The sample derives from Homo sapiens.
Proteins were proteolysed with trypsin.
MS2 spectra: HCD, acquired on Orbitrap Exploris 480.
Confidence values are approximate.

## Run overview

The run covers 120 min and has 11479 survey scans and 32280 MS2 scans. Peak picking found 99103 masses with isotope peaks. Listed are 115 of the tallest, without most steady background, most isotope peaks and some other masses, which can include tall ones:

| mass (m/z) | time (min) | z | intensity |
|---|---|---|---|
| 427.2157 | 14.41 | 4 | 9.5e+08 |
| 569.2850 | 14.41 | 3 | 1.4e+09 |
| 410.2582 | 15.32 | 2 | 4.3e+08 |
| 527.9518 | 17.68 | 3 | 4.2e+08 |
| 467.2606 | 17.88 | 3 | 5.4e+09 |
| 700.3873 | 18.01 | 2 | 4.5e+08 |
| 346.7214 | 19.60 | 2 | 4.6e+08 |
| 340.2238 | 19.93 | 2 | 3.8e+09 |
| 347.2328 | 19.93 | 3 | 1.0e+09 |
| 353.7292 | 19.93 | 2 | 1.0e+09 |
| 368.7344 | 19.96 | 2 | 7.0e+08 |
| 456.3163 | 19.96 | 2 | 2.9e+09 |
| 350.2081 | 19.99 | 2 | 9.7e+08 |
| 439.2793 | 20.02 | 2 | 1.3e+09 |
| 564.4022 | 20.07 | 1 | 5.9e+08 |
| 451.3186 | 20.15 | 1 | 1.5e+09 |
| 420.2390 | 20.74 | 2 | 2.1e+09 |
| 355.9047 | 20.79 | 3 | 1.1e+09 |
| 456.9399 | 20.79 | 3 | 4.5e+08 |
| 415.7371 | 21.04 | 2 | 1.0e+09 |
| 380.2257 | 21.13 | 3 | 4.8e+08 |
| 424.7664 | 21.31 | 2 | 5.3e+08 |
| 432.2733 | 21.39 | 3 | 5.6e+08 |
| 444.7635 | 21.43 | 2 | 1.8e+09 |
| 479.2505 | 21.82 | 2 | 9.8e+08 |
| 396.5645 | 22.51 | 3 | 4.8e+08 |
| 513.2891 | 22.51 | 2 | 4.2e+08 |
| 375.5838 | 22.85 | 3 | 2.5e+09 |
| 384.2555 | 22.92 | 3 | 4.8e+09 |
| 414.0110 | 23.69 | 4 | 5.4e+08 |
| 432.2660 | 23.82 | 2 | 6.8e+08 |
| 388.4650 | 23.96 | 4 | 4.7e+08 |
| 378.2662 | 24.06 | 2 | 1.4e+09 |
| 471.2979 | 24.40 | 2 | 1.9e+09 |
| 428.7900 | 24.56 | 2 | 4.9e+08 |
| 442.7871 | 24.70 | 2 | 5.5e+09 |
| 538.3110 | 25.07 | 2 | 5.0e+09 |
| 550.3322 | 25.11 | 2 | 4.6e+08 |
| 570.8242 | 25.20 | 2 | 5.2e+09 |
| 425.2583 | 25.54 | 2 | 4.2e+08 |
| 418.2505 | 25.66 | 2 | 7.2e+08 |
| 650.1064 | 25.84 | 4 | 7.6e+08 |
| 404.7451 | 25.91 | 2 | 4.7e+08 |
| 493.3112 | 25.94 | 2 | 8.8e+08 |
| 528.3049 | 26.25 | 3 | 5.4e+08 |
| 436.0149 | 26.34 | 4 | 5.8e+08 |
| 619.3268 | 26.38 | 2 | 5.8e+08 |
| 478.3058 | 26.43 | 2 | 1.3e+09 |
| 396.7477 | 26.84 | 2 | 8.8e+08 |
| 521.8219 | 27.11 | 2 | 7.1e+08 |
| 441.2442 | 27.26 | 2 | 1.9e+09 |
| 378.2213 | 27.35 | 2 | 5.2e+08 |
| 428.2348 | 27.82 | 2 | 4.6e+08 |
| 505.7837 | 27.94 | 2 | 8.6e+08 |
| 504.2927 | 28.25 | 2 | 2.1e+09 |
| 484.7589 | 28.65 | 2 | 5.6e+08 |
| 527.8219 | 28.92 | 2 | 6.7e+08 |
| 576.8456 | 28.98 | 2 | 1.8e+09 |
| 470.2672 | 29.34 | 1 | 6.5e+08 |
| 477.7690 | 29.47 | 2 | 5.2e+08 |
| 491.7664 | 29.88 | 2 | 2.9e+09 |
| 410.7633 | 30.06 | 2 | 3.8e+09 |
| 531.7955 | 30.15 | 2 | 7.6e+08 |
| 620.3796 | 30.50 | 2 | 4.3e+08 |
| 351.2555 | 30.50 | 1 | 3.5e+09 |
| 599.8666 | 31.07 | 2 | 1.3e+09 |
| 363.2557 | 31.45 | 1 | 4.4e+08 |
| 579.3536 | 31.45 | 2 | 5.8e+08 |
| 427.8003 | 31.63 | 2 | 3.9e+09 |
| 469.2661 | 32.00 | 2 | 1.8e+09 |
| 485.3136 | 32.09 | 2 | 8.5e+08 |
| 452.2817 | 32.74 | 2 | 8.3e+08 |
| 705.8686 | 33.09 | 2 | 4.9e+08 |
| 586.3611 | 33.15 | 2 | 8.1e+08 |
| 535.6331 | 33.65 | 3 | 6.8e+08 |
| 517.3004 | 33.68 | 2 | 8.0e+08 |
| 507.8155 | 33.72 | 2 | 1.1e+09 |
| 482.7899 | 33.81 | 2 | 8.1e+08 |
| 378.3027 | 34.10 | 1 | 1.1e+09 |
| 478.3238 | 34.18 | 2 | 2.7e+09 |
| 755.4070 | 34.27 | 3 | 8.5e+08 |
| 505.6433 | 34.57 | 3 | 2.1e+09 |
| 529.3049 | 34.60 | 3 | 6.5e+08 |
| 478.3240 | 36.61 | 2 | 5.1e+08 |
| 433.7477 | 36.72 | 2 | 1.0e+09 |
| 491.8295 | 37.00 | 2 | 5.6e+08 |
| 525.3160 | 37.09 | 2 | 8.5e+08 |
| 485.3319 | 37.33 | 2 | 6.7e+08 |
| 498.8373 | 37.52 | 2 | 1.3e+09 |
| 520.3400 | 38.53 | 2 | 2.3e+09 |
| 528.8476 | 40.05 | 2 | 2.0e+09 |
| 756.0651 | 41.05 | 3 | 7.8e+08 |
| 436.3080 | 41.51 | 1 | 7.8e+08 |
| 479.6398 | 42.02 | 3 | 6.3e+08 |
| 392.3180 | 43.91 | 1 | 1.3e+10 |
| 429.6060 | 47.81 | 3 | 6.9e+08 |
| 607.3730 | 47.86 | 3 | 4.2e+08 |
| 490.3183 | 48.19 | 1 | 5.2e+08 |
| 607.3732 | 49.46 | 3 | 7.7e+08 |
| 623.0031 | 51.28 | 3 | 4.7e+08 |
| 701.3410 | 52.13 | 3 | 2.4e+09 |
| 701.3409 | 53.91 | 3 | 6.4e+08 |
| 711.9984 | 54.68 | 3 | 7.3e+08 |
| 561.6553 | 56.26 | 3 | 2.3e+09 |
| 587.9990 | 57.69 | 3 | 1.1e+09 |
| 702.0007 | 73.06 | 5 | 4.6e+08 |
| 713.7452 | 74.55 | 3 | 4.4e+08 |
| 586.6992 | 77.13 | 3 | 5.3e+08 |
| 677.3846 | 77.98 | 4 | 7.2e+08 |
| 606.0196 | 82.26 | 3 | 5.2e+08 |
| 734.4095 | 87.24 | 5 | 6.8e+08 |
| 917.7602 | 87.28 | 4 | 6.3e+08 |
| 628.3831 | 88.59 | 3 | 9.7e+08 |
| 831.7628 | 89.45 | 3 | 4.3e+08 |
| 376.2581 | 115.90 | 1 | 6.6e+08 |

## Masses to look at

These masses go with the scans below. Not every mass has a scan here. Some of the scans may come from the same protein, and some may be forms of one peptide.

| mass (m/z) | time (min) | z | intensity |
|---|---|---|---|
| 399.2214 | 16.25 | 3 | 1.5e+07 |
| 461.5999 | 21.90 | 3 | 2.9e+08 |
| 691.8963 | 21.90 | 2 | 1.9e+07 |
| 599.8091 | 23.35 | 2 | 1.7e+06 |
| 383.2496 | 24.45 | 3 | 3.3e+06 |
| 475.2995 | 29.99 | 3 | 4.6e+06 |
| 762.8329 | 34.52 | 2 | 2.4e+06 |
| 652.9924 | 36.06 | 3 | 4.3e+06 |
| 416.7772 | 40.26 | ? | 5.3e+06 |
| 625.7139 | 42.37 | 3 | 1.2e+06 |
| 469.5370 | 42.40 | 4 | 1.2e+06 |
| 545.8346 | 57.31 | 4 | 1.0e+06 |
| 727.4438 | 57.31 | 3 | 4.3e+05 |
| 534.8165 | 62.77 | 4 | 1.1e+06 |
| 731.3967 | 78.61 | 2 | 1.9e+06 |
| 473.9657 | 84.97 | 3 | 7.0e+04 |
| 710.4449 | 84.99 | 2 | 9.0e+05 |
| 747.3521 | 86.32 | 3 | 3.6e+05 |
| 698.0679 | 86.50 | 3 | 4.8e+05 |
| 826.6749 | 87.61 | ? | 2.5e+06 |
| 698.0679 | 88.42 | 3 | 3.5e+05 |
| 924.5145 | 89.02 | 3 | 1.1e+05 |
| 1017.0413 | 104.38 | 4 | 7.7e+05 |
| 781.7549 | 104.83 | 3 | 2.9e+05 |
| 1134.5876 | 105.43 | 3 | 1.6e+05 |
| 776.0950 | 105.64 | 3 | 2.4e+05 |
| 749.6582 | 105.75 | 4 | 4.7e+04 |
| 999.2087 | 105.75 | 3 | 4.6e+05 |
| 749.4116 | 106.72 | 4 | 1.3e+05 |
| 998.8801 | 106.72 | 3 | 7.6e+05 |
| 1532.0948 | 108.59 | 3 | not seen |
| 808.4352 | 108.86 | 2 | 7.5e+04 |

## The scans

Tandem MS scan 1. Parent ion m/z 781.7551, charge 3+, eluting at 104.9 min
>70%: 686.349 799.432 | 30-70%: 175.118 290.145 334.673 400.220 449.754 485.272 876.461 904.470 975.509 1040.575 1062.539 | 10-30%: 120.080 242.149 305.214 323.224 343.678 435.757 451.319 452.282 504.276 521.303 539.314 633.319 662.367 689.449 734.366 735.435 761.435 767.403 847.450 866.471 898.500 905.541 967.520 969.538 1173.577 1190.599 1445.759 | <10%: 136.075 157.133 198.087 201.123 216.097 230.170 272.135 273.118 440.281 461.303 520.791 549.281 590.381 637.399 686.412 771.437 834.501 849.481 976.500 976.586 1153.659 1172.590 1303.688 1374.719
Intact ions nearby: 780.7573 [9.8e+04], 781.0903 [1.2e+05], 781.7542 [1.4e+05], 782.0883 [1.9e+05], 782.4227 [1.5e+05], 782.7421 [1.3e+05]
Assignment: [+304.2071]-FSM[+15.9949]LVAAIQSAGLTETLN[+0.9840]R
Match confidence: 99%
Runners-up: none
Fragment ions: [(120.080, "imm F"), (175.118, "y1"), (198.087, "internal QS-18"), (216.097, "internal QS"), (242.149, "internal IQ"), (272.135, "y2-18"), (273.118, "y2-17"), (290.145, "y2"), (305.214, "tag ion"), (400.220, "internal AIQS"), (452.282, "b1"), (504.276, "y4"), (521.303, "b2-18"), (539.314, "b2"), (633.319, "y5"), (686.349, "b3"), (734.366, "y6"), (735.435, "b4-64"), (771.437, "a4"), (799.432, "b4"), (834.501, "b5-64"), (847.450, "y7"), (898.500, "b5"), (904.470, "y8"), (905.541, "b6-64"), (969.538, "b6"), (975.509, "y9"), (1040.575, "b7"), (1062.539, "y10"), (1153.659, "b8"), (1172.590, "y11-18"), (1173.577, "y11-17"), (1190.599, "y11"), (1303.688, "y12"), (1374.719, "y13"), (1445.759, "y14")]

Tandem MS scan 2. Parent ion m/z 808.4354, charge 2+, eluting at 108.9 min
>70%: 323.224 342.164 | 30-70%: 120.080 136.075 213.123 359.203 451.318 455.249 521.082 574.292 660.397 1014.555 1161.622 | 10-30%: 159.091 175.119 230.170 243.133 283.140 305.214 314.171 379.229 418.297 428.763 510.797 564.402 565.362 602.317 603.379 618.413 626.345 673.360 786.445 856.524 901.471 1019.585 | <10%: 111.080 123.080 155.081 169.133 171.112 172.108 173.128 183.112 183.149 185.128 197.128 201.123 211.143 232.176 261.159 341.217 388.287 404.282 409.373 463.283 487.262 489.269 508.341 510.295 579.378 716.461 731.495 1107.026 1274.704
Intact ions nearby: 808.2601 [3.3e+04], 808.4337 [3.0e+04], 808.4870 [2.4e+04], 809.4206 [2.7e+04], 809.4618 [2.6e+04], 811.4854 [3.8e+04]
Assignment: [+42.0106]-GLELFLDLVSQPSR
Match confidence: 99%
Runners-up: none
Fragment ions: [(120.080, "imm F"), (175.119, "y1"), (185.128, "a2"), (213.123, "b2"), (314.171, "a3"), (342.164, "b3"), (359.203, "y3"), (455.249, "b4"), (487.262, "y4"), (489.269, "internal LFLD"), (574.292, "y5"), (602.317, "b5"), (673.360, "y6"), (786.445, "y7"), (901.471, "y8"), (1014.555, "y9"), (1161.622, "y10"), (1274.704, "y11")]

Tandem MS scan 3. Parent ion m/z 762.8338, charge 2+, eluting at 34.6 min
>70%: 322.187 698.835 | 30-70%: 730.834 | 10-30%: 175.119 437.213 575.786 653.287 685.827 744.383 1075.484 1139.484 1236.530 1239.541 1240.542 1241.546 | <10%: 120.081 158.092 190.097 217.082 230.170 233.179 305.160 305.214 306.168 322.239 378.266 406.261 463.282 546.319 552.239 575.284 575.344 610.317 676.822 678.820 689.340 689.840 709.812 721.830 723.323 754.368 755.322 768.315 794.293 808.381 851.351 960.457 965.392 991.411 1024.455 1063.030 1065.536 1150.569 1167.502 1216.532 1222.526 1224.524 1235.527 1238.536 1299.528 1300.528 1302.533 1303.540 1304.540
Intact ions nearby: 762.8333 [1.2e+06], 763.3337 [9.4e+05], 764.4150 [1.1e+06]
Assignment: [+304.2071]-TGM[+15.9949]M[+15.9949]DTDDFR
Match confidence: 99%
Runners-up: none
Fragment ions: [(120.081, "imm F"), (158.092, "y1-17"), (175.119, "y1"), (305.160, "y2-17"), (305.214, "tag ion"), (322.187, "y2"), (378.266, "a1"), (406.261, "b1"), (437.213, "y3"), (463.282, "b2"), (546.319, "b3-64"), (552.239, "y4"), (610.317, "b3"), (653.287, "y5"), (730.834, "precursor-64(2+)"), (768.315, "y6"), (808.381, "b5-64"), (851.351, "y7-64"), (1024.455, "b7-64"), (1139.484, "b8-64")]

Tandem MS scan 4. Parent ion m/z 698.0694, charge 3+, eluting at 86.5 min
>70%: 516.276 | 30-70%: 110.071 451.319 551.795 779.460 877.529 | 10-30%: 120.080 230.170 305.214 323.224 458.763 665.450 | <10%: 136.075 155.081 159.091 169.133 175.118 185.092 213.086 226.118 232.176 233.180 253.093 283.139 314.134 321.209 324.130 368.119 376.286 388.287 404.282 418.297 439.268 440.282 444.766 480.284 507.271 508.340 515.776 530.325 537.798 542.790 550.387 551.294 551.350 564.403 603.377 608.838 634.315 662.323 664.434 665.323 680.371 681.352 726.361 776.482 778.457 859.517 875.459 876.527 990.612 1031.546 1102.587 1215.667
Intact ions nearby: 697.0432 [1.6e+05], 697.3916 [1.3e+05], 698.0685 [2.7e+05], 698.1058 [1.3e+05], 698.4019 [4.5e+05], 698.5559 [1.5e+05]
Assignment: [+304.2071]-VFLDHN[+0.9840]ALPDTLK[+304.2071]
Match confidence: 99%
Runners-up: none
Fragment ions: [(110.071, "imm H"), (120.080, "imm F"), (185.092, "internal PD-28"), (213.086, "internal PD"), (253.093, "internal DH"), (305.214, "tag ion"), (314.134, "internal PDT"), (324.130, "internal HN[+0.9840]A"), (368.119, "internal DHN[+0.9840]"), (376.286, "a1"), (404.282, "b1"), (439.268, "y5(2+)"), (451.319, "y1"), (458.763, "b5(2+)"), (507.271, "b6-18(2+)"), (516.276, "b6(2+)"), (542.790, "b7-18(2+)"), (551.350, "b2"), (551.795, "b7(2+)"), (564.403, "y2"), (664.434, "b3"), (665.450, "y3"), (779.460, "b4"), (859.517, "y5-18"), (877.529, "y5"), (990.612, "y6"), (1031.546, "b6"), (1102.587, "b7"), (1215.667, "b8")]

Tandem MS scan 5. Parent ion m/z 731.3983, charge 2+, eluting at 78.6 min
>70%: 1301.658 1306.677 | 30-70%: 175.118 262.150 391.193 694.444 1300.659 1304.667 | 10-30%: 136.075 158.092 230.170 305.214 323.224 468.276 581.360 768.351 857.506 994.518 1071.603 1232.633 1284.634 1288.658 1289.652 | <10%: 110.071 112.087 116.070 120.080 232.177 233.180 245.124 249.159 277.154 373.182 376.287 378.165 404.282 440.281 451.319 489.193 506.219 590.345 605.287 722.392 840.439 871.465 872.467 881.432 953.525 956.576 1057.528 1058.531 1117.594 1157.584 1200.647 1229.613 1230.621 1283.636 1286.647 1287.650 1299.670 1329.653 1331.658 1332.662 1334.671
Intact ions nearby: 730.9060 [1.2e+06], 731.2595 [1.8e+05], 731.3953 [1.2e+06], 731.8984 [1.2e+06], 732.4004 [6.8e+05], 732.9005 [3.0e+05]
Assignment: [+304.2071]-YLIYVDESR
Match confidence: 99%
Runners-up: none
Fragment ions: [(112.087, "imm R-17"), (136.075, "imm Y"), (158.092, "y1-17"), (175.118, "y1"), (245.124, "y2-17"), (262.150, "y2"), (305.214, "tag ion"), (373.182, "y3-18"), (378.165, "internal YVD"), (391.193, "y3"), (440.281, "a1"), (468.276, "b1"), (489.193, "y4-17"), (506.219, "y4"), (581.360, "b2"), (605.287, "y5"), (694.444, "b3"), (722.392, "precursor-18(2+)"), (768.351, "y6"), (857.506, "b4"), (881.432, "y7"), (956.576, "b5"), (994.518, "y8"), (1071.603, "b6"), (1200.647, "b7")]
Apparently also in the isolation window: [+304.2071]-VGEYSLYIGR/2 at m/z 730.90, with b3 590.345, b5 840.439, y7 871.465, b6 953.525, y9 1057.528

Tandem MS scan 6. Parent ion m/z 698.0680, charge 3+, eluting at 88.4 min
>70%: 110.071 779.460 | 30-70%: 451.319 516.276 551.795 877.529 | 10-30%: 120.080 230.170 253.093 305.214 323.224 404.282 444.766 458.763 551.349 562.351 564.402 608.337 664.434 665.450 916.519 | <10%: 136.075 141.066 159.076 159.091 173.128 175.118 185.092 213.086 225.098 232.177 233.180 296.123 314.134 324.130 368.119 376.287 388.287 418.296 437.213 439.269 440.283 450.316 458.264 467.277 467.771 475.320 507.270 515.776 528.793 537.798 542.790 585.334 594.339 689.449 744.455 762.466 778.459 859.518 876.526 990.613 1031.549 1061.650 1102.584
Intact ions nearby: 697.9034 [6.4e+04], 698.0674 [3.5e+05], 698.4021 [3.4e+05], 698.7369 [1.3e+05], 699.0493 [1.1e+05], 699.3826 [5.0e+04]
Same precursor as scan 4, but 2 min later. The peaks in common include that scan's b7, b7(2+), y1, y2, y3, y5, y5(2+) and y6.
Assignment: [+304.2071]-VFLDHN[+0.9840]ALPDTLK[+304.2071]
Match confidence: 99%
Runners-up: none
Fragment ions: [(110.071, "imm H"), (120.080, "imm F"), (185.092, "internal PD-28"), (213.086, "internal PD"), (225.098, "internal DH-28"), (253.093, "internal DH"), (296.123, "internal PDT-18"), (305.214, "tag ion"), (314.134, "internal PDT"), (324.130, "internal HN[+0.9840]A"), (368.119, "internal DHN[+0.9840]"), (376.287, "a1"), (404.282, "b1"), (437.213, "internal HN[+0.9840]AL"), (439.269, "y5(2+)"), (451.319, "y1"), (458.763, "b5(2+)"), (507.270, "b6-18(2+)"), (516.276, "b6(2+)"), (542.790, "b7-18(2+)"), (551.349, "b2"), (551.795, "b7(2+)"), (564.402, "y2"), (608.337, "b8(2+)"), (664.434, "b3"), (665.450, "y3"), (762.466, "y4-18"), (779.460, "b4"), (859.518, "y5-18"), (877.529, "y5"), (916.519, "b5"), (990.613, "y6"), (1031.549, "b6"), (1061.650, "y7"), (1102.584, "b7")]

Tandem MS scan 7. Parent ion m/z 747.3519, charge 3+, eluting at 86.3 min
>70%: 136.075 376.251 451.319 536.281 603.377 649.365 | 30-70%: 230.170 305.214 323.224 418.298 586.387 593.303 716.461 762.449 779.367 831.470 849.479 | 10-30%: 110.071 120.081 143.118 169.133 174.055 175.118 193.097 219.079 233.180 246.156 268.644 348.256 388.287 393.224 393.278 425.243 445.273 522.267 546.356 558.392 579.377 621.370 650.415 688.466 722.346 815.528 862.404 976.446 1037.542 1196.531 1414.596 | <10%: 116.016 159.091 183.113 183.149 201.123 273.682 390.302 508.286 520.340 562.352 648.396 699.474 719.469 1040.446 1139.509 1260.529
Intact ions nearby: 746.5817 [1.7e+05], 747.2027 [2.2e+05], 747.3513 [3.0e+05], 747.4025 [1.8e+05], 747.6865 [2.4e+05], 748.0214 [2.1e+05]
Assignment: [+304.2071]-AC[+57.0215]LISMGYNM[+15.9949]GEAEFAR
Match confidence: 99%
Runners-up: none
Fragment ions: [(120.081, "imm F"), (136.075, "imm Y"), (175.118, "y1"), (183.113, "internal IS-18"), (201.123, "internal IS"), (219.079, "internal SM"), (246.156, "y2"), (305.214, "tag ion"), (348.256, "a1"), (376.251, "b1"), (393.224, "y3"), (508.286, "a2"), (522.267, "y4"), (536.281, "b2"), (593.303, "y5"), (621.370, "a3"), (649.365, "b3"), (722.346, "y6"), (762.449, "b4"), (779.367, "y7"), (831.470, "b5-18"), (849.479, "b5"), (862.404, "y8-64"), (976.446, "y9-64"), (1037.542, "b7"), (1040.446, "y9"), (1139.509, "y10-64"), (1196.531, "y11-64"), (1260.529, "y11"), (1414.596, "y13-64")]

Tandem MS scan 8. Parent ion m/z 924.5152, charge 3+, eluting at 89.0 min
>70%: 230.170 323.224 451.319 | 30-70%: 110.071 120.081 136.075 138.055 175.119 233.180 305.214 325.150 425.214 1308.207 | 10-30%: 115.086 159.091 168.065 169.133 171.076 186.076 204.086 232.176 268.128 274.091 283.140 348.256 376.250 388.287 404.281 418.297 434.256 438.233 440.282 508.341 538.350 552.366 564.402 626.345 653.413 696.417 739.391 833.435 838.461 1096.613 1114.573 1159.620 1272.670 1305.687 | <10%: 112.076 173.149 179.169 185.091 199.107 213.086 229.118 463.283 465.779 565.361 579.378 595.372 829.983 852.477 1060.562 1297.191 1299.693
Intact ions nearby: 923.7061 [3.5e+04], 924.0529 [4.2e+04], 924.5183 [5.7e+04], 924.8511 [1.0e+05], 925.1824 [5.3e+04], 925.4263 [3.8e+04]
Assignment: unidentified

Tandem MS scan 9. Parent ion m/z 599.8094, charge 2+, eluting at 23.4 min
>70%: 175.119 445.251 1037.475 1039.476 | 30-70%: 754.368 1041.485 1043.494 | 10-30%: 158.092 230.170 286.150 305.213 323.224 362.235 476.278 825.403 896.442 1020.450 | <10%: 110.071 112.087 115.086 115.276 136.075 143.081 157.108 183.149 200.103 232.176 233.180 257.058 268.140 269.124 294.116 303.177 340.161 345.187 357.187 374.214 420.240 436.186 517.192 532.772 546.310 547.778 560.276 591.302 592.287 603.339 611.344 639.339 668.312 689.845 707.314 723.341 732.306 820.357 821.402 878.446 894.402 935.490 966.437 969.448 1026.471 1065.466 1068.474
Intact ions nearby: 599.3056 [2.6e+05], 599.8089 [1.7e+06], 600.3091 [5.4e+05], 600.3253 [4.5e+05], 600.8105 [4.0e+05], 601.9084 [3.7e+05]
Assignment: [+304.2071]-GNYDAAQR
Match confidence: 99%
Runners-up: none
Fragment ions: [(112.087, "imm R-17"), (115.086, "internal AA-28"), (136.075, "imm Y"), (143.081, "internal AA"), (157.108, "y1-18"), (158.092, "y1-17"), (175.119, "y1"), (200.103, "internal AQ"), (286.150, "y2-17"), (303.177, "y2"), (305.213, "tag ion"), (357.187, "y3-17"), (362.235, "b1"), (374.214, "y3"), (445.251, "y4"), (476.278, "b2"), (560.276, "y5"), (611.344, "a3"), (639.339, "b3"), (723.341, "y6"), (754.368, "b4"), (820.357, "y7-17"), (825.403, "b5"), (896.442, "b6")]

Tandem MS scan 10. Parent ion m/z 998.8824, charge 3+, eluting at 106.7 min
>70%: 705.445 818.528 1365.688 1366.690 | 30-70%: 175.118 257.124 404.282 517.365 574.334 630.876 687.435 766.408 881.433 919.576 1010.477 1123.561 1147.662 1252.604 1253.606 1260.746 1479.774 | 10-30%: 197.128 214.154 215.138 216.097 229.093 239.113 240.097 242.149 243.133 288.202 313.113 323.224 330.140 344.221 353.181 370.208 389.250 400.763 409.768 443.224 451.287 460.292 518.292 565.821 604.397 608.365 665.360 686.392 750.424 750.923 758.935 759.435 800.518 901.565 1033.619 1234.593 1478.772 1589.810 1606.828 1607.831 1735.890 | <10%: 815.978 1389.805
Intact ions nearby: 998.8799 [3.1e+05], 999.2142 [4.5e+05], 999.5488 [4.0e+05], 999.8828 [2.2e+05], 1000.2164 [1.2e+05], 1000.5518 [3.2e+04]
Assignment: [+304.2071]-VISTITNNIQQIIEIEDTFETLR
Match confidence: 99%
Runners-up: none
Fragment ions: [(175.118, "y1"), (197.128, "internal TI-18"), (214.154, "internal IQ-28"), (215.138, "internal TI"), (216.097, "internal TN"), (229.093, "internal NN"), (242.149, "internal IQ"), (243.133, "internal IE"), (257.124, "internal QQ"), (288.202, "y2"), (330.140, "internal TNN"), (370.208, "internal IQQ"), (389.250, "y3"), (404.282, "b1"), (443.224, "internal ITNN"), (517.365, "b2"), (518.292, "y4"), (604.397, "b3"), (665.360, "y5"), (687.435, "b4-18"), (705.445, "b4"), (766.408, "y6"), (800.518, "b5-18"), (818.528, "b5"), (881.433, "y7"), (901.565, "b6-18"), (919.576, "b6"), (1010.477, "y8"), (1033.619, "b7"), (1123.561, "y9"), (1147.662, "b8"), (1234.593, "y10-18"), (1252.604, "y10"), (1253.606, "y10 M+1"), (1260.746, "b9"), (1365.688, "y11"), (1366.690, "y11 M+1"), (1478.772, "y12"), (1479.774, "y12 M+1"), (1589.810, "y13-17"), (1606.828, "y13"), (1607.831, "y13 M+1")]

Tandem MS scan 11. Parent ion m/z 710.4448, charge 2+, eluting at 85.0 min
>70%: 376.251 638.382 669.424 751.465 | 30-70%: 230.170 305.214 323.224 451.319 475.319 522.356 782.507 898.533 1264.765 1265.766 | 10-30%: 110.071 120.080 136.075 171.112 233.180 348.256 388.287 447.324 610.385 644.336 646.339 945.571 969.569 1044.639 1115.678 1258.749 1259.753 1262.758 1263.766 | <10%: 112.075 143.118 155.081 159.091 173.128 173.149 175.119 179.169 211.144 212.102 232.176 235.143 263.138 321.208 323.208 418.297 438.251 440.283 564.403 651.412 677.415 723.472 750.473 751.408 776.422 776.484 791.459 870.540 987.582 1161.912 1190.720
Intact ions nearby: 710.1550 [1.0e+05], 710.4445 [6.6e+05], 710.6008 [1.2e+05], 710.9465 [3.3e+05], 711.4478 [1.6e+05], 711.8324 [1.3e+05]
Assignment: [+304.2071]-AVYIFAK[+304.2071]
Match confidence: 99%
Runners-up: none
Fragment ions: [(120.080, "imm F"), (136.075, "imm Y"), (235.143, "internal VY-28"), (263.138, "internal VY"), (305.214, "tag ion"), (348.256, "a1"), (376.251, "b1"), (447.324, "a2"), (451.319, "y1"), (475.319, "b2"), (522.356, "y2"), (610.385, "a3"), (638.382, "b3"), (651.412, "y3-18"), (669.424, "y3"), (723.472, "a4"), (751.465, "b4"), (782.507, "y4"), (870.540, "a5"), (898.533, "b5"), (945.571, "y5"), (969.569, "b6"), (1044.639, "y6")]

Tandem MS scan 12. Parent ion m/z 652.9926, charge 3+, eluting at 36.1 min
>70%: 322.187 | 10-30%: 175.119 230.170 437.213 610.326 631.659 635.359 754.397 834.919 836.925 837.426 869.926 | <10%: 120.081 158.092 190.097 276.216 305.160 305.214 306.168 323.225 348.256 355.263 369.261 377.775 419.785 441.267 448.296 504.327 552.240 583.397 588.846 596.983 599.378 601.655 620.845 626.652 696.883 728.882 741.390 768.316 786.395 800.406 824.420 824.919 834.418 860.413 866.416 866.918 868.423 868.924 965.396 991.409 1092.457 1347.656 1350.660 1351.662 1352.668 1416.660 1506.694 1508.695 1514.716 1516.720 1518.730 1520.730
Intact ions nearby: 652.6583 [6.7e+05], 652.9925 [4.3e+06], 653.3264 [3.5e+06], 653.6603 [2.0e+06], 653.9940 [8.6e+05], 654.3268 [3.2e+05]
Compared with scan 3, this peptide measures about 432.30 Da heavier. Recurring here: that scan's y1, y2, y3, y4 and y6.
Assignment: [+304.2071]-K[+304.2071]TGM[+15.9949]M[+15.9949]DTDDFR
Match confidence: 99%
Runners-up: none
Fragment ions: [(120.081, "imm F"), (158.092, "y1-17"), (175.119, "y1"), (305.160, "y2-17"), (305.214, "tag ion"), (322.187, "y2"), (369.261, "b1(2+)"), (419.785, "b2(2+)"), (437.213, "y3"), (448.296, "b3(2+)"), (552.240, "y4"), (631.659, "precursor-64(3+)"), (768.316, "y6")]

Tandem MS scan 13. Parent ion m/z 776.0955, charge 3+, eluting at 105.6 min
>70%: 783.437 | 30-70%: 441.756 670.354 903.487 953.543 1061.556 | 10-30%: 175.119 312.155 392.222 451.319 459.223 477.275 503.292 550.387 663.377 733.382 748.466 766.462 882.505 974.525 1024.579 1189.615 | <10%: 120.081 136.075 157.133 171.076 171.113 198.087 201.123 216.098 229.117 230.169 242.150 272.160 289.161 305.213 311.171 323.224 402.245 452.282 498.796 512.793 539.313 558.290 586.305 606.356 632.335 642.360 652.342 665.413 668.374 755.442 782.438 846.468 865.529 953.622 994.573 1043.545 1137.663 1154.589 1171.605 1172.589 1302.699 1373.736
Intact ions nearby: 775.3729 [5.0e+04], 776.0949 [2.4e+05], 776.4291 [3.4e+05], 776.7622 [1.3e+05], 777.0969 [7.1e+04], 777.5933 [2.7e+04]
Against scan 1, the neutral mass is about 16.98 Da lighter. Recurring here: that scan's b1, b2 and y1.
Assignment: [+304.2071]-FSMLVAAIQSAGLTETLNR
Match confidence: 99%
Runners-up: none
Fragment ions: [(120.081, "imm F"), (171.113, "internal VA"), (175.119, "y1"), (198.087, "internal QS-18"), (216.098, "internal QS"), (242.150, "internal IQ"), (272.160, "internal GLT"), (289.161, "y2"), (305.213, "tag ion"), (402.245, "y3"), (452.282, "b1"), (503.292, "y4"), (539.313, "b2"), (586.305, "y11-18(2+)"), (632.335, "y5"), (642.360, "a3"), (652.342, "b3-18"), (670.354, "b3"), (733.382, "y6"), (755.442, "a4"), (783.437, "b4"), (846.468, "y7"), (882.505, "b5"), (903.487, "y8"), (953.543, "b6"), (974.525, "y9"), (1024.579, "b7"), (1043.545, "y10-18"), (1061.556, "y10"), (1137.663, "b8"), (1171.605, "y11-18"), (1172.589, "y11-17"), (1189.615, "y11"), (1302.699, "y12"), (1373.736, "y13")]

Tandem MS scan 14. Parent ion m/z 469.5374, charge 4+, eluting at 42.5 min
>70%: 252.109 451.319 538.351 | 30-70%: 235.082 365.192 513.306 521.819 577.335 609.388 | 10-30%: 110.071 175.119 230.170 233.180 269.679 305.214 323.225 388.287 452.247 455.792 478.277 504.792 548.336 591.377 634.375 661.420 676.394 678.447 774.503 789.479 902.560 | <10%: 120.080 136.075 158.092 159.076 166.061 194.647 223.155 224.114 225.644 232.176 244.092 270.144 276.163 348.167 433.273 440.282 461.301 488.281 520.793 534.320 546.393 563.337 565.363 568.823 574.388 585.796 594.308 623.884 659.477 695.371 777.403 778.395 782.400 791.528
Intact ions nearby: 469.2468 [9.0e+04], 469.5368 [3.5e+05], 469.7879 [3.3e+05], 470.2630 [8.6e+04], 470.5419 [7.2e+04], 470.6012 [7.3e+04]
Assignment: NHIIK[+304.2071]DQLASK[+304.2071]
Match confidence: 99%
Runners-up: none
Fragment ions: [(110.071, "imm H"), (159.076, "internal AS"), (224.114, "a2"), (235.082, "b2-17"), (244.092, "internal DQ"), (252.109, "b2"), (269.679, "y2(2+)"), (305.214, "tag ion"), (348.167, "b3-17"), (365.192, "b3"), (451.319, "y1"), (455.792, "b5(2+)"), (478.277, "b4"), (504.792, "b6-17(2+)"), (513.306, "b6(2+)"), (538.351, "y2"), (546.393, "internal IK[+304.2071]"), (548.336, "internal K[+304.2071]D"), (568.823, "b7-17(2+)"), (577.335, "b7(2+)"), (591.377, "y3-18"), (609.388, "y3"), (659.477, "internal IIK[+304.2071]"), (661.420, "internal IK[+304.2071]D"), (676.394, "internal K[+304.2071]DQ"), (774.503, "internal IIK[+304.2071]D"), (789.479, "internal IK[+304.2071]DQ")]

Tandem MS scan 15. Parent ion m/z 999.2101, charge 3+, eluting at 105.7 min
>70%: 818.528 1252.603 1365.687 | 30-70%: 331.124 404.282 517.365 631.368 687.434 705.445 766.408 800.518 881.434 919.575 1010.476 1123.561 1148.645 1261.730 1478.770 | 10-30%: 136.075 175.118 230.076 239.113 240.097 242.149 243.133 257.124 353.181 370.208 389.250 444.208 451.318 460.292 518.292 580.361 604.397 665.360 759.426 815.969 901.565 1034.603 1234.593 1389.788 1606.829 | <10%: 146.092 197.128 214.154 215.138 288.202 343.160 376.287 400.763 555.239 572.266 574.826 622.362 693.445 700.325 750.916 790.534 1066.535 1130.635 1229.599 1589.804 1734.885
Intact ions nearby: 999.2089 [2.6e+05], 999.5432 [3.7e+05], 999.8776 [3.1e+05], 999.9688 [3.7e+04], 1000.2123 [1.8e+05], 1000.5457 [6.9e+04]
Relative to scan 10, this peptide measures about 0.98 Da heavier. The peaks in common include scan 10's y6, y7, y8, y9, y10, y11, y12 and y13. Moved by the same mass: scan 10's b7 to 1034.603, b8 to 1148.645, b9 to 1261.730.
Assignment: [+304.2071]-VISTITN[+0.9840]NIQQIIEIEDTFETLR
Match confidence: 95%
Runners-up: none
Fragment ions: [(175.118, "y1"), (197.128, "internal TI-18"), (214.154, "internal IQ-28"), (215.138, "internal TI"), (230.076, "internal N[+0.9840]N"), (242.149, "internal IQ"), (243.133, "internal IE"), (257.124, "internal QQ"), (288.202, "y2"), (331.124, "internal TN[+0.9840]N"), (343.160, "internal N[+0.9840]NI"), (370.208, "internal IQQ"), (376.287, "a1"), (389.250, "y3"), (404.282, "b1"), (444.208, "internal ITN[+0.9840]N"), (517.365, "b2"), (518.292, "y4"), (604.397, "b3"), (665.360, "y5"), (687.434, "b4-18"), (705.445, "b4"), (766.408, "y6"), (790.534, "a5"), (800.518, "b5-18"), (818.528, "b5"), (881.434, "y7"), (901.565, "b6-18"), (919.575, "b6"), (1010.476, "y8"), (1034.603, "b7"), (1123.561, "y9"), (1130.635, "b8-18"), (1148.645, "b8"), (1234.593, "y10-18"), (1252.603, "y10"), (1261.730, "b9"), (1365.687, "y11"), (1389.788, "b10"), (1478.770, "y12"), (1589.804, "y13-17"), (1606.829, "y13"), (1734.885, "y14")]

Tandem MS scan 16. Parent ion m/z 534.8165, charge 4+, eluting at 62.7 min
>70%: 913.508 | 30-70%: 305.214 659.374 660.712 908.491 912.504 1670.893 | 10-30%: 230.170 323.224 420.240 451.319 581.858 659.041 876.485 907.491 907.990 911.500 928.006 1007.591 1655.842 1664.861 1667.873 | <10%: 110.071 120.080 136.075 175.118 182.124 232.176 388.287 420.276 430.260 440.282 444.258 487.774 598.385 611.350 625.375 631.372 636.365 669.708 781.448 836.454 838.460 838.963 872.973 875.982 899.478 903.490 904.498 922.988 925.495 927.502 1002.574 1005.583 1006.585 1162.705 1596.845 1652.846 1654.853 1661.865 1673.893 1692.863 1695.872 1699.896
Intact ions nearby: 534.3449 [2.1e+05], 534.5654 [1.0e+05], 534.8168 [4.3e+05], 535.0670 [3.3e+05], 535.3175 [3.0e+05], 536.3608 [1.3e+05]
Assignment: no reliable match

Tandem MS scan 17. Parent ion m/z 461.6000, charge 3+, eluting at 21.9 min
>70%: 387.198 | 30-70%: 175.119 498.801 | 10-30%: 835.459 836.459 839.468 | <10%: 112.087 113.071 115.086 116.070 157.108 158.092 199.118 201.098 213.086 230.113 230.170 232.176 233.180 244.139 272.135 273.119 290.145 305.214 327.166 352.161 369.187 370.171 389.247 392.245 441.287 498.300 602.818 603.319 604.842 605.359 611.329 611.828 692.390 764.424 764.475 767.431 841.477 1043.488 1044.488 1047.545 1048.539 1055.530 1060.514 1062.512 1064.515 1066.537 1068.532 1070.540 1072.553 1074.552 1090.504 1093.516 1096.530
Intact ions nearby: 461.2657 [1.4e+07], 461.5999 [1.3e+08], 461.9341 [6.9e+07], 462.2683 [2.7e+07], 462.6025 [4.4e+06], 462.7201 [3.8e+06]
Assignment: [+304.2071]-SGK[+304.2071]DPDR
Match confidence: 95%
Runners-up: none
Fragment ions: [(112.087, "imm R-17"), (157.108, "y1-18"), (158.092, "y1-17"), (175.119, "y1"), (213.086, "internal DP"), (272.135, "y2-18"), (273.119, "y2-17"), (290.145, "y2"), (305.214, "tag ion"), (369.187, "y3-18"), (370.171, "y3-17"), (387.198, "y3"), (392.245, "b1"), (441.287, "b3(2+)"), (498.801, "b4(2+)"), (604.842, "b6(2+)"), (605.359, "internal GK[+304.2071]D")]

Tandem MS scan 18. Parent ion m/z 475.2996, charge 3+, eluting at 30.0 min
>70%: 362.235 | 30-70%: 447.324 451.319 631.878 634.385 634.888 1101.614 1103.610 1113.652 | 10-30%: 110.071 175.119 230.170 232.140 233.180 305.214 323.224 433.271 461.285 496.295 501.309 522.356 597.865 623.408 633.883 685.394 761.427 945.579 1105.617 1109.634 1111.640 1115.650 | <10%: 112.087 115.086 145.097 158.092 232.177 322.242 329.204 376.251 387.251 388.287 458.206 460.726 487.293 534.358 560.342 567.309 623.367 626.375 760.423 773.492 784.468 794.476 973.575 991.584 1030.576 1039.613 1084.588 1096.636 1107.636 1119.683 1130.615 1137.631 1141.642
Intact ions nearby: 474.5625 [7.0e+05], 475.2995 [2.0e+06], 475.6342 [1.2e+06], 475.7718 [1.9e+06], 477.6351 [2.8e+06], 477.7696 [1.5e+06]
Assignment: [+304.2071]-RGPSVTAK[+304.2071]
Match confidence: 90%
Runners-up: none
Fragment ions: [(112.087, "imm R-17"), (305.214, "tag ion"), (451.319, "y1"), (487.293, "b7(2+)"), (501.309, "b2-17"), (522.356, "y2"), (623.408, "y3"), (685.394, "b4-17"), (784.468, "b5-17"), (945.579, "y7-18"), (973.575, "b7")]

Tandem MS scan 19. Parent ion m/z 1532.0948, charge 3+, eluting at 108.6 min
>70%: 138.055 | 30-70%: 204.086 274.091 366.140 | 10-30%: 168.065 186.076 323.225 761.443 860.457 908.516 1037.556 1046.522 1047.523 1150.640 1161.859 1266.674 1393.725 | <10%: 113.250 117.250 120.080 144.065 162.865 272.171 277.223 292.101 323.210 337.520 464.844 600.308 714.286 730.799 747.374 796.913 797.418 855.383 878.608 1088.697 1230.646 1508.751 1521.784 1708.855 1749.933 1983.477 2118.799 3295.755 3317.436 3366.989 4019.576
Assignment: [+304.2071]-GLSQAFELDQQAFSVGLN[+0.9840]QAIAFTGDAYDAIGELFAEQPR at M+1
Match confidence: 65%
Runners-up: [+304.2071]-GLSQAFELDQQAFSVGLNQ[+0.9840]AIAFTGDAYDAIGELFAEQPR at M+1 (prob. 15%); [+304.2071]-GLSQAFELDQQAFSVGLNQAIAFTGDAYDAIGELFAEQPR at M+2 (prob. 10%)
Fragment ions for the first candidate: [(120.080, "imm F"), (272.171, "y2"), (600.308, "y5"), (747.374, "y6"), (761.443, "b5"), (860.457, "y7"), (908.516, "b6"), (1037.556, "b7"), (1046.522, "y9"), (1047.523, "y9 M+1"), (1150.640, "b8"), (1230.646, "y11"), (1393.725, "b10"), (1521.784, "b11")]

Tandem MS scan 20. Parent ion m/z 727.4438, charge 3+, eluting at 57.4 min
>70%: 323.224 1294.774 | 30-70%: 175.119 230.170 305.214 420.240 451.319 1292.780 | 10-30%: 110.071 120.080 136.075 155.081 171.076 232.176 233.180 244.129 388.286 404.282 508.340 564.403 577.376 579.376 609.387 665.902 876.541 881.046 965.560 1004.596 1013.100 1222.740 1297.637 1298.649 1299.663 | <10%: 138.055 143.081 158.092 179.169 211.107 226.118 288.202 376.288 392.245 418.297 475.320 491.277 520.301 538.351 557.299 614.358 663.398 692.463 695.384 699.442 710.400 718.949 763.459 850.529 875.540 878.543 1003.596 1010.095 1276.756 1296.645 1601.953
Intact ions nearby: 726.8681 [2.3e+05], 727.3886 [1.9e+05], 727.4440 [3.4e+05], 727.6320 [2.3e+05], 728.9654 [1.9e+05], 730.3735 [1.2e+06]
Relative to scan 14, this peptide measures about 305.19 Da heavier. Shared peaks include that scan's y1, y2 and y3. Moved by the same mass, divided by the ion's charge: that scan's b2 to 557.299, b6(2+) to 665.902.
Assignment: [+304.2071]-N[+0.9840]HIIK[+304.2071]DQLASK[+304.2071]
Match confidence: 99%
Runners-up: none
Fragment ions: [(110.071, "imm H"), (305.214, "tag ion"), (420.240, "b1"), (451.319, "y1"), (538.351, "y2"), (557.299, "b2"), (609.387, "y3"), (665.902, "b6(2+)"), (850.529, "y5"), (881.046, "y10(2+)"), (965.560, "y6")]

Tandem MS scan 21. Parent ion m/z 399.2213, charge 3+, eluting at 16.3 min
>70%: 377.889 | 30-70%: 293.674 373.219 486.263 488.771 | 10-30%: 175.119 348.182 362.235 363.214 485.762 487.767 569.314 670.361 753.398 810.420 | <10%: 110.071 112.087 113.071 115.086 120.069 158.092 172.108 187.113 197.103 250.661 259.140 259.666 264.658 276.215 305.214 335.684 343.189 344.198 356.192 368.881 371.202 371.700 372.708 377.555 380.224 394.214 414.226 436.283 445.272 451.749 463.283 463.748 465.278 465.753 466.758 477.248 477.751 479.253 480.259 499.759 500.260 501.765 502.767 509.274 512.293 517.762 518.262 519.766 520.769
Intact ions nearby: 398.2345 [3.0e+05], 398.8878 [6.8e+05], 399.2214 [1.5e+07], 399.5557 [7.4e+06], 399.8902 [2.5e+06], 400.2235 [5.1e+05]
Assignment: [+304.2071]-GM[+15.9949]TGRPTR
Match confidence: 99%
Runners-up: none
Fragment ions: [(112.087, "imm R-17"), (158.092, "y1-17"), (175.119, "y1"), (187.113, "y3(2+)"), (259.140, "y2-17"), (293.674, "y5(2+)"), (305.214, "tag ion"), (335.684, "y6-17(2+)"), (344.198, "y6(2+)"), (356.192, "y3-17"), (362.235, "b1"), (373.219, "y3"), (377.889, "precursor-64(3+)"), (445.272, "b2-64"), (451.749, "b6-18(2+)"), (509.274, "b2"), (512.293, "y4-17"), (569.314, "y5-17"), (670.361, "y6-17")]

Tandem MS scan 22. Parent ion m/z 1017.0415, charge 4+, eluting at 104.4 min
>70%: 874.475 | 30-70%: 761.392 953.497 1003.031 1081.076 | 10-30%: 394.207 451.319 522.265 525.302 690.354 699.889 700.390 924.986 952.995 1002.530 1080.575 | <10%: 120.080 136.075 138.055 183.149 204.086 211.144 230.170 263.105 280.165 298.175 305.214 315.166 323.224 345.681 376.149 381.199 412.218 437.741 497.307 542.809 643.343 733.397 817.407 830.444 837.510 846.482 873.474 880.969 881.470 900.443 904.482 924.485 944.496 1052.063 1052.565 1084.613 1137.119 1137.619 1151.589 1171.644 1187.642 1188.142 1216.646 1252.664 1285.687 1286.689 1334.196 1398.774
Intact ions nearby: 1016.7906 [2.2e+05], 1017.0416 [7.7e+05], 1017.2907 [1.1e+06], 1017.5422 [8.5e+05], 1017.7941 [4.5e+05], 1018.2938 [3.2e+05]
Assignment: [+304.2071]-GC[+57.0215]PAALPLSNLYETLGVVGSTTTQLYTDRTEK[+304.2071] at M+1
Match confidence: 99%
Runners-up: none
Fragment ions: [(136.075, "imm Y"), (183.149, "internal LP-28"), (211.144, "internal LP"), (280.165, "internal PLS-18"), (298.175, "internal PLS"), (305.214, "tag ion"), (315.166, "internal LSN"), (412.218, "internal PLSN"), (451.319, "y1"), (522.265, "b2"), (525.302, "internal PLSNL"), (690.354, "b4"), (733.397, "a5"), (761.392, "b5"), (830.444, "y11(2+)"), (837.510, "y4"), (846.482, "a6"), (874.475, "b6"), (880.969, "y12(2+)"), (881.470, "y12(2+) M+1"), (924.485, "y13(2+)"), (924.986, "y13(2+) M+1"), (952.995, "y14(2+)"), (953.497, "y14(2+) M+1"), (1002.530, "y15(2+)"), (1003.031, "y15(2+) M+1"), (1052.063, "y16(2+)"), (1052.565, "y16(2+) M+1"), (1080.575, "y17(2+)"), (1081.076, "y17(2+) M+1"), (1084.613, "b8"), (1137.119, "y18(2+)"), (1137.619, "y18(2+) M+1"), (1171.644, "b9"), (1187.642, "y19(2+)"), (1188.142, "y19(2+) M+1"), (1216.646, "y7"), (1285.687, "b10"), (1286.689, "b10 M+1"), (1398.774, "b11")]

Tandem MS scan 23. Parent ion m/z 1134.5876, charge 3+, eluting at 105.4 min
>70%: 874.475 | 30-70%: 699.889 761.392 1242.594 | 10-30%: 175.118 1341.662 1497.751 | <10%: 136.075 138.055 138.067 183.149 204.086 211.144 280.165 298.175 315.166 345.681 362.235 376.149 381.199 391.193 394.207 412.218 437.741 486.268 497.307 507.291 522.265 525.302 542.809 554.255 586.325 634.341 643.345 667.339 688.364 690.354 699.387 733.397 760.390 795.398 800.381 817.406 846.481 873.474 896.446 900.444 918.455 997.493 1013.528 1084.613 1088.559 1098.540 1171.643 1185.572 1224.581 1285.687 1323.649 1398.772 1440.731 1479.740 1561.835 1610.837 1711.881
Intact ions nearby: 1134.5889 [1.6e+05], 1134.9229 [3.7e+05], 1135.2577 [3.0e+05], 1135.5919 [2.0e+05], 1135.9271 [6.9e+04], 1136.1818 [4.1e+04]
Assignment: [+304.2071]-GC[+57.0215]PAALPLSNLYETLGVVGSTTTQLYTDR
Match confidence: 99%
Runners-up: none
Fragment ions: [(136.075, "imm Y"), (175.118, "y1"), (183.149, "internal LP-28"), (211.144, "internal LP"), (280.165, "internal PLS-18"), (298.175, "internal PLS"), (315.166, "internal LSN"), (362.235, "b1"), (391.193, "y3"), (412.218, "internal PLSN"), (522.265, "b2"), (525.302, "internal PLSNL"), (554.255, "y4"), (667.339, "y5"), (688.364, "internal PLSNLY"), (690.354, "b4"), (733.397, "a5"), (761.392, "b5"), (795.398, "y6"), (846.481, "a6"), (874.475, "b6"), (896.446, "y7"), (997.493, "y8"), (1084.613, "b8"), (1098.540, "y9"), (1171.643, "b9"), (1185.572, "y10"), (1224.581, "y11-18"), (1242.594, "y11"), (1285.687, "b10"), (1323.649, "y12-18"), (1341.662, "y12"), (1398.772, "b11"), (1440.731, "y13"), (1479.740, "y14-18"), (1497.751, "y14"), (1561.835, "b12"), (1610.837, "y15"), (1711.881, "y16")]

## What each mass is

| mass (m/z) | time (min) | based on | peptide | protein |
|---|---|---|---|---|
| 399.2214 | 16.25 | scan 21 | [+304.2071]-GM[+15.9949]TGRPTR | LAP3 |
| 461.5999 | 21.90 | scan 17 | [+304.2071]-SGK[+304.2071]DPDR | SAA4 |
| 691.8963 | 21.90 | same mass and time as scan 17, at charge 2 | [+304.2071]-SGK[+304.2071]DPDR | SAA4 |
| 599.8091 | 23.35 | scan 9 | [+304.2071]-GNYDAAQR | SAA4 |
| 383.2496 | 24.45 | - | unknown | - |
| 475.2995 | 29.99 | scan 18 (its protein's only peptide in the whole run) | [+304.2071]-RGPSVTAK[+304.2071] | PPIC (rests on one peptide) |
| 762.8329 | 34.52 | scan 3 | [+304.2071]-TGM[+15.9949]M[+15.9949]DTDDFR | ACTN1 (or a close relative) |
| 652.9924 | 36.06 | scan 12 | [+304.2071]-K[+304.2071]TGM[+15.9949]M[+15.9949]DTDDFR | ACTN1 (or a close relative) |
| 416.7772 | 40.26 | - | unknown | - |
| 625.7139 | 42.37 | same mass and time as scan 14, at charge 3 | NHIIK[+304.2071]DQLASK[+304.2071] | TGFBI |
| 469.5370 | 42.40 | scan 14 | NHIIK[+304.2071]DQLASK[+304.2071] | TGFBI |
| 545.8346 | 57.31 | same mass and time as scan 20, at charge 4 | [+304.2071]-N[+0.9840]HIIK[+304.2071]DQLASK[+304.2071] | TGFBI |
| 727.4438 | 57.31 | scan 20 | [+304.2071]-N[+0.9840]HIIK[+304.2071]DQLASK[+304.2071] | TGFBI |
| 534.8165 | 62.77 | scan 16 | unknown | - |
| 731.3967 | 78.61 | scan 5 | [+304.2071]-YLIYVDESR | ITGB2 |
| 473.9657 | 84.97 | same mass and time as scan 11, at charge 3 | [+304.2071]-AVYIFAK[+304.2071] | GSTT2B (or a close relative) |
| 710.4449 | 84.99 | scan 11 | [+304.2071]-AVYIFAK[+304.2071] | GSTT2B (or a close relative) |
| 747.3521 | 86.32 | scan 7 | [+304.2071]-AC[+57.0215]LISMGYNM[+15.9949]GEAEFAR | ACTN1 (or a close relative) |
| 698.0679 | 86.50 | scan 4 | [+304.2071]-VFLDHN[+0.9840]ALPDTLK[+304.2071] | ITGB2 |
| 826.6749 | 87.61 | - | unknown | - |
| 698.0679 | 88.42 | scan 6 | [+304.2071]-VFLDHN[+0.9840]ALPDTLK[+304.2071] | ITGB2 |
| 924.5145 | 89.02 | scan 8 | unknown | - |
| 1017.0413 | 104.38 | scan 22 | [+304.2071]-GC[+57.0215]PAALPLSNLYETLGVVGSTTTQLYTDRTEK[+304.2071] at M+1 | TGFBI |
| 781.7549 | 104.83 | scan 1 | [+304.2071]-FSM[+15.9949]LVAAIQSAGLTETLN[+0.9840]R | TGFBI |
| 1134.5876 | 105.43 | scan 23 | [+304.2071]-GC[+57.0215]PAALPLSNLYETLGVVGSTTTQLYTDR | TGFBI |
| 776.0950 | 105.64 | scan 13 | [+304.2071]-FSMLVAAIQSAGLTETLNR | TGFBI |
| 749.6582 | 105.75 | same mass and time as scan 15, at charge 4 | [+304.2071]-VISTITN[+0.9840]NIQQIIEIEDTFETLR | TGFBI |
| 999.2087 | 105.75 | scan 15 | [+304.2071]-VISTITN[+0.9840]NIQQIIEIEDTFETLR | TGFBI |
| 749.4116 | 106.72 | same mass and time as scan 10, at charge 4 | [+304.2071]-VISTITNNIQQIIEIEDTFETLR | TGFBI |
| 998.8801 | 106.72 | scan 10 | [+304.2071]-VISTITNNIQQIIEIEDTFETLR | TGFBI |
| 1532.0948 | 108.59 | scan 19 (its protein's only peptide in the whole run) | [+304.2071]-GLSQAFELDQQAFSVGLN[+0.9840]QAIAFTGDAYDAIGELFAEQPR at M+1 (uncertain) | SNX18 (rests on one peptide) |
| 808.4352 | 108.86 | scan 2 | [+42.0106]-GLELFLDLVSQPSR | GSTT2B (or a close relative) |

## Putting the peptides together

- Scans 1, 10, 13, 14, 15, 20, 22 and 23: 5 peptides of Transforming growth factor-beta-induced protein ig-h3 (TGFBI, Q15582). These scans cover residues 96-127, 235-257, 437-447 and 515-533 of its 683 residues.
- Scans 2 and 11: 2 peptides of Glutathione S-transferase theta-2B (GSTT2B, P0CG30). These scans cover residues 2-22 of its 244 residues. Each could also come from a close relative.
- Scans 3, 7 and 12: 3 peptides of Isoform 2 of Alpha-actinin-1 (ACTN1, P12814-2). These scans cover residues 762-789 of its 887 residues. Each could also come from a close relative.
- Scans 4, 5 and 6: 2 peptides of Integrin beta-2 (ITGB2, P05107). These scans cover residues 367-379 and 685-693 of its 769 residues.
- Scans 9 and 17: 2 peptides of Serum amyloid A-4 protein (SAA4, P35542). These scans cover residues 58-65 and 114-120 of its 130 residues.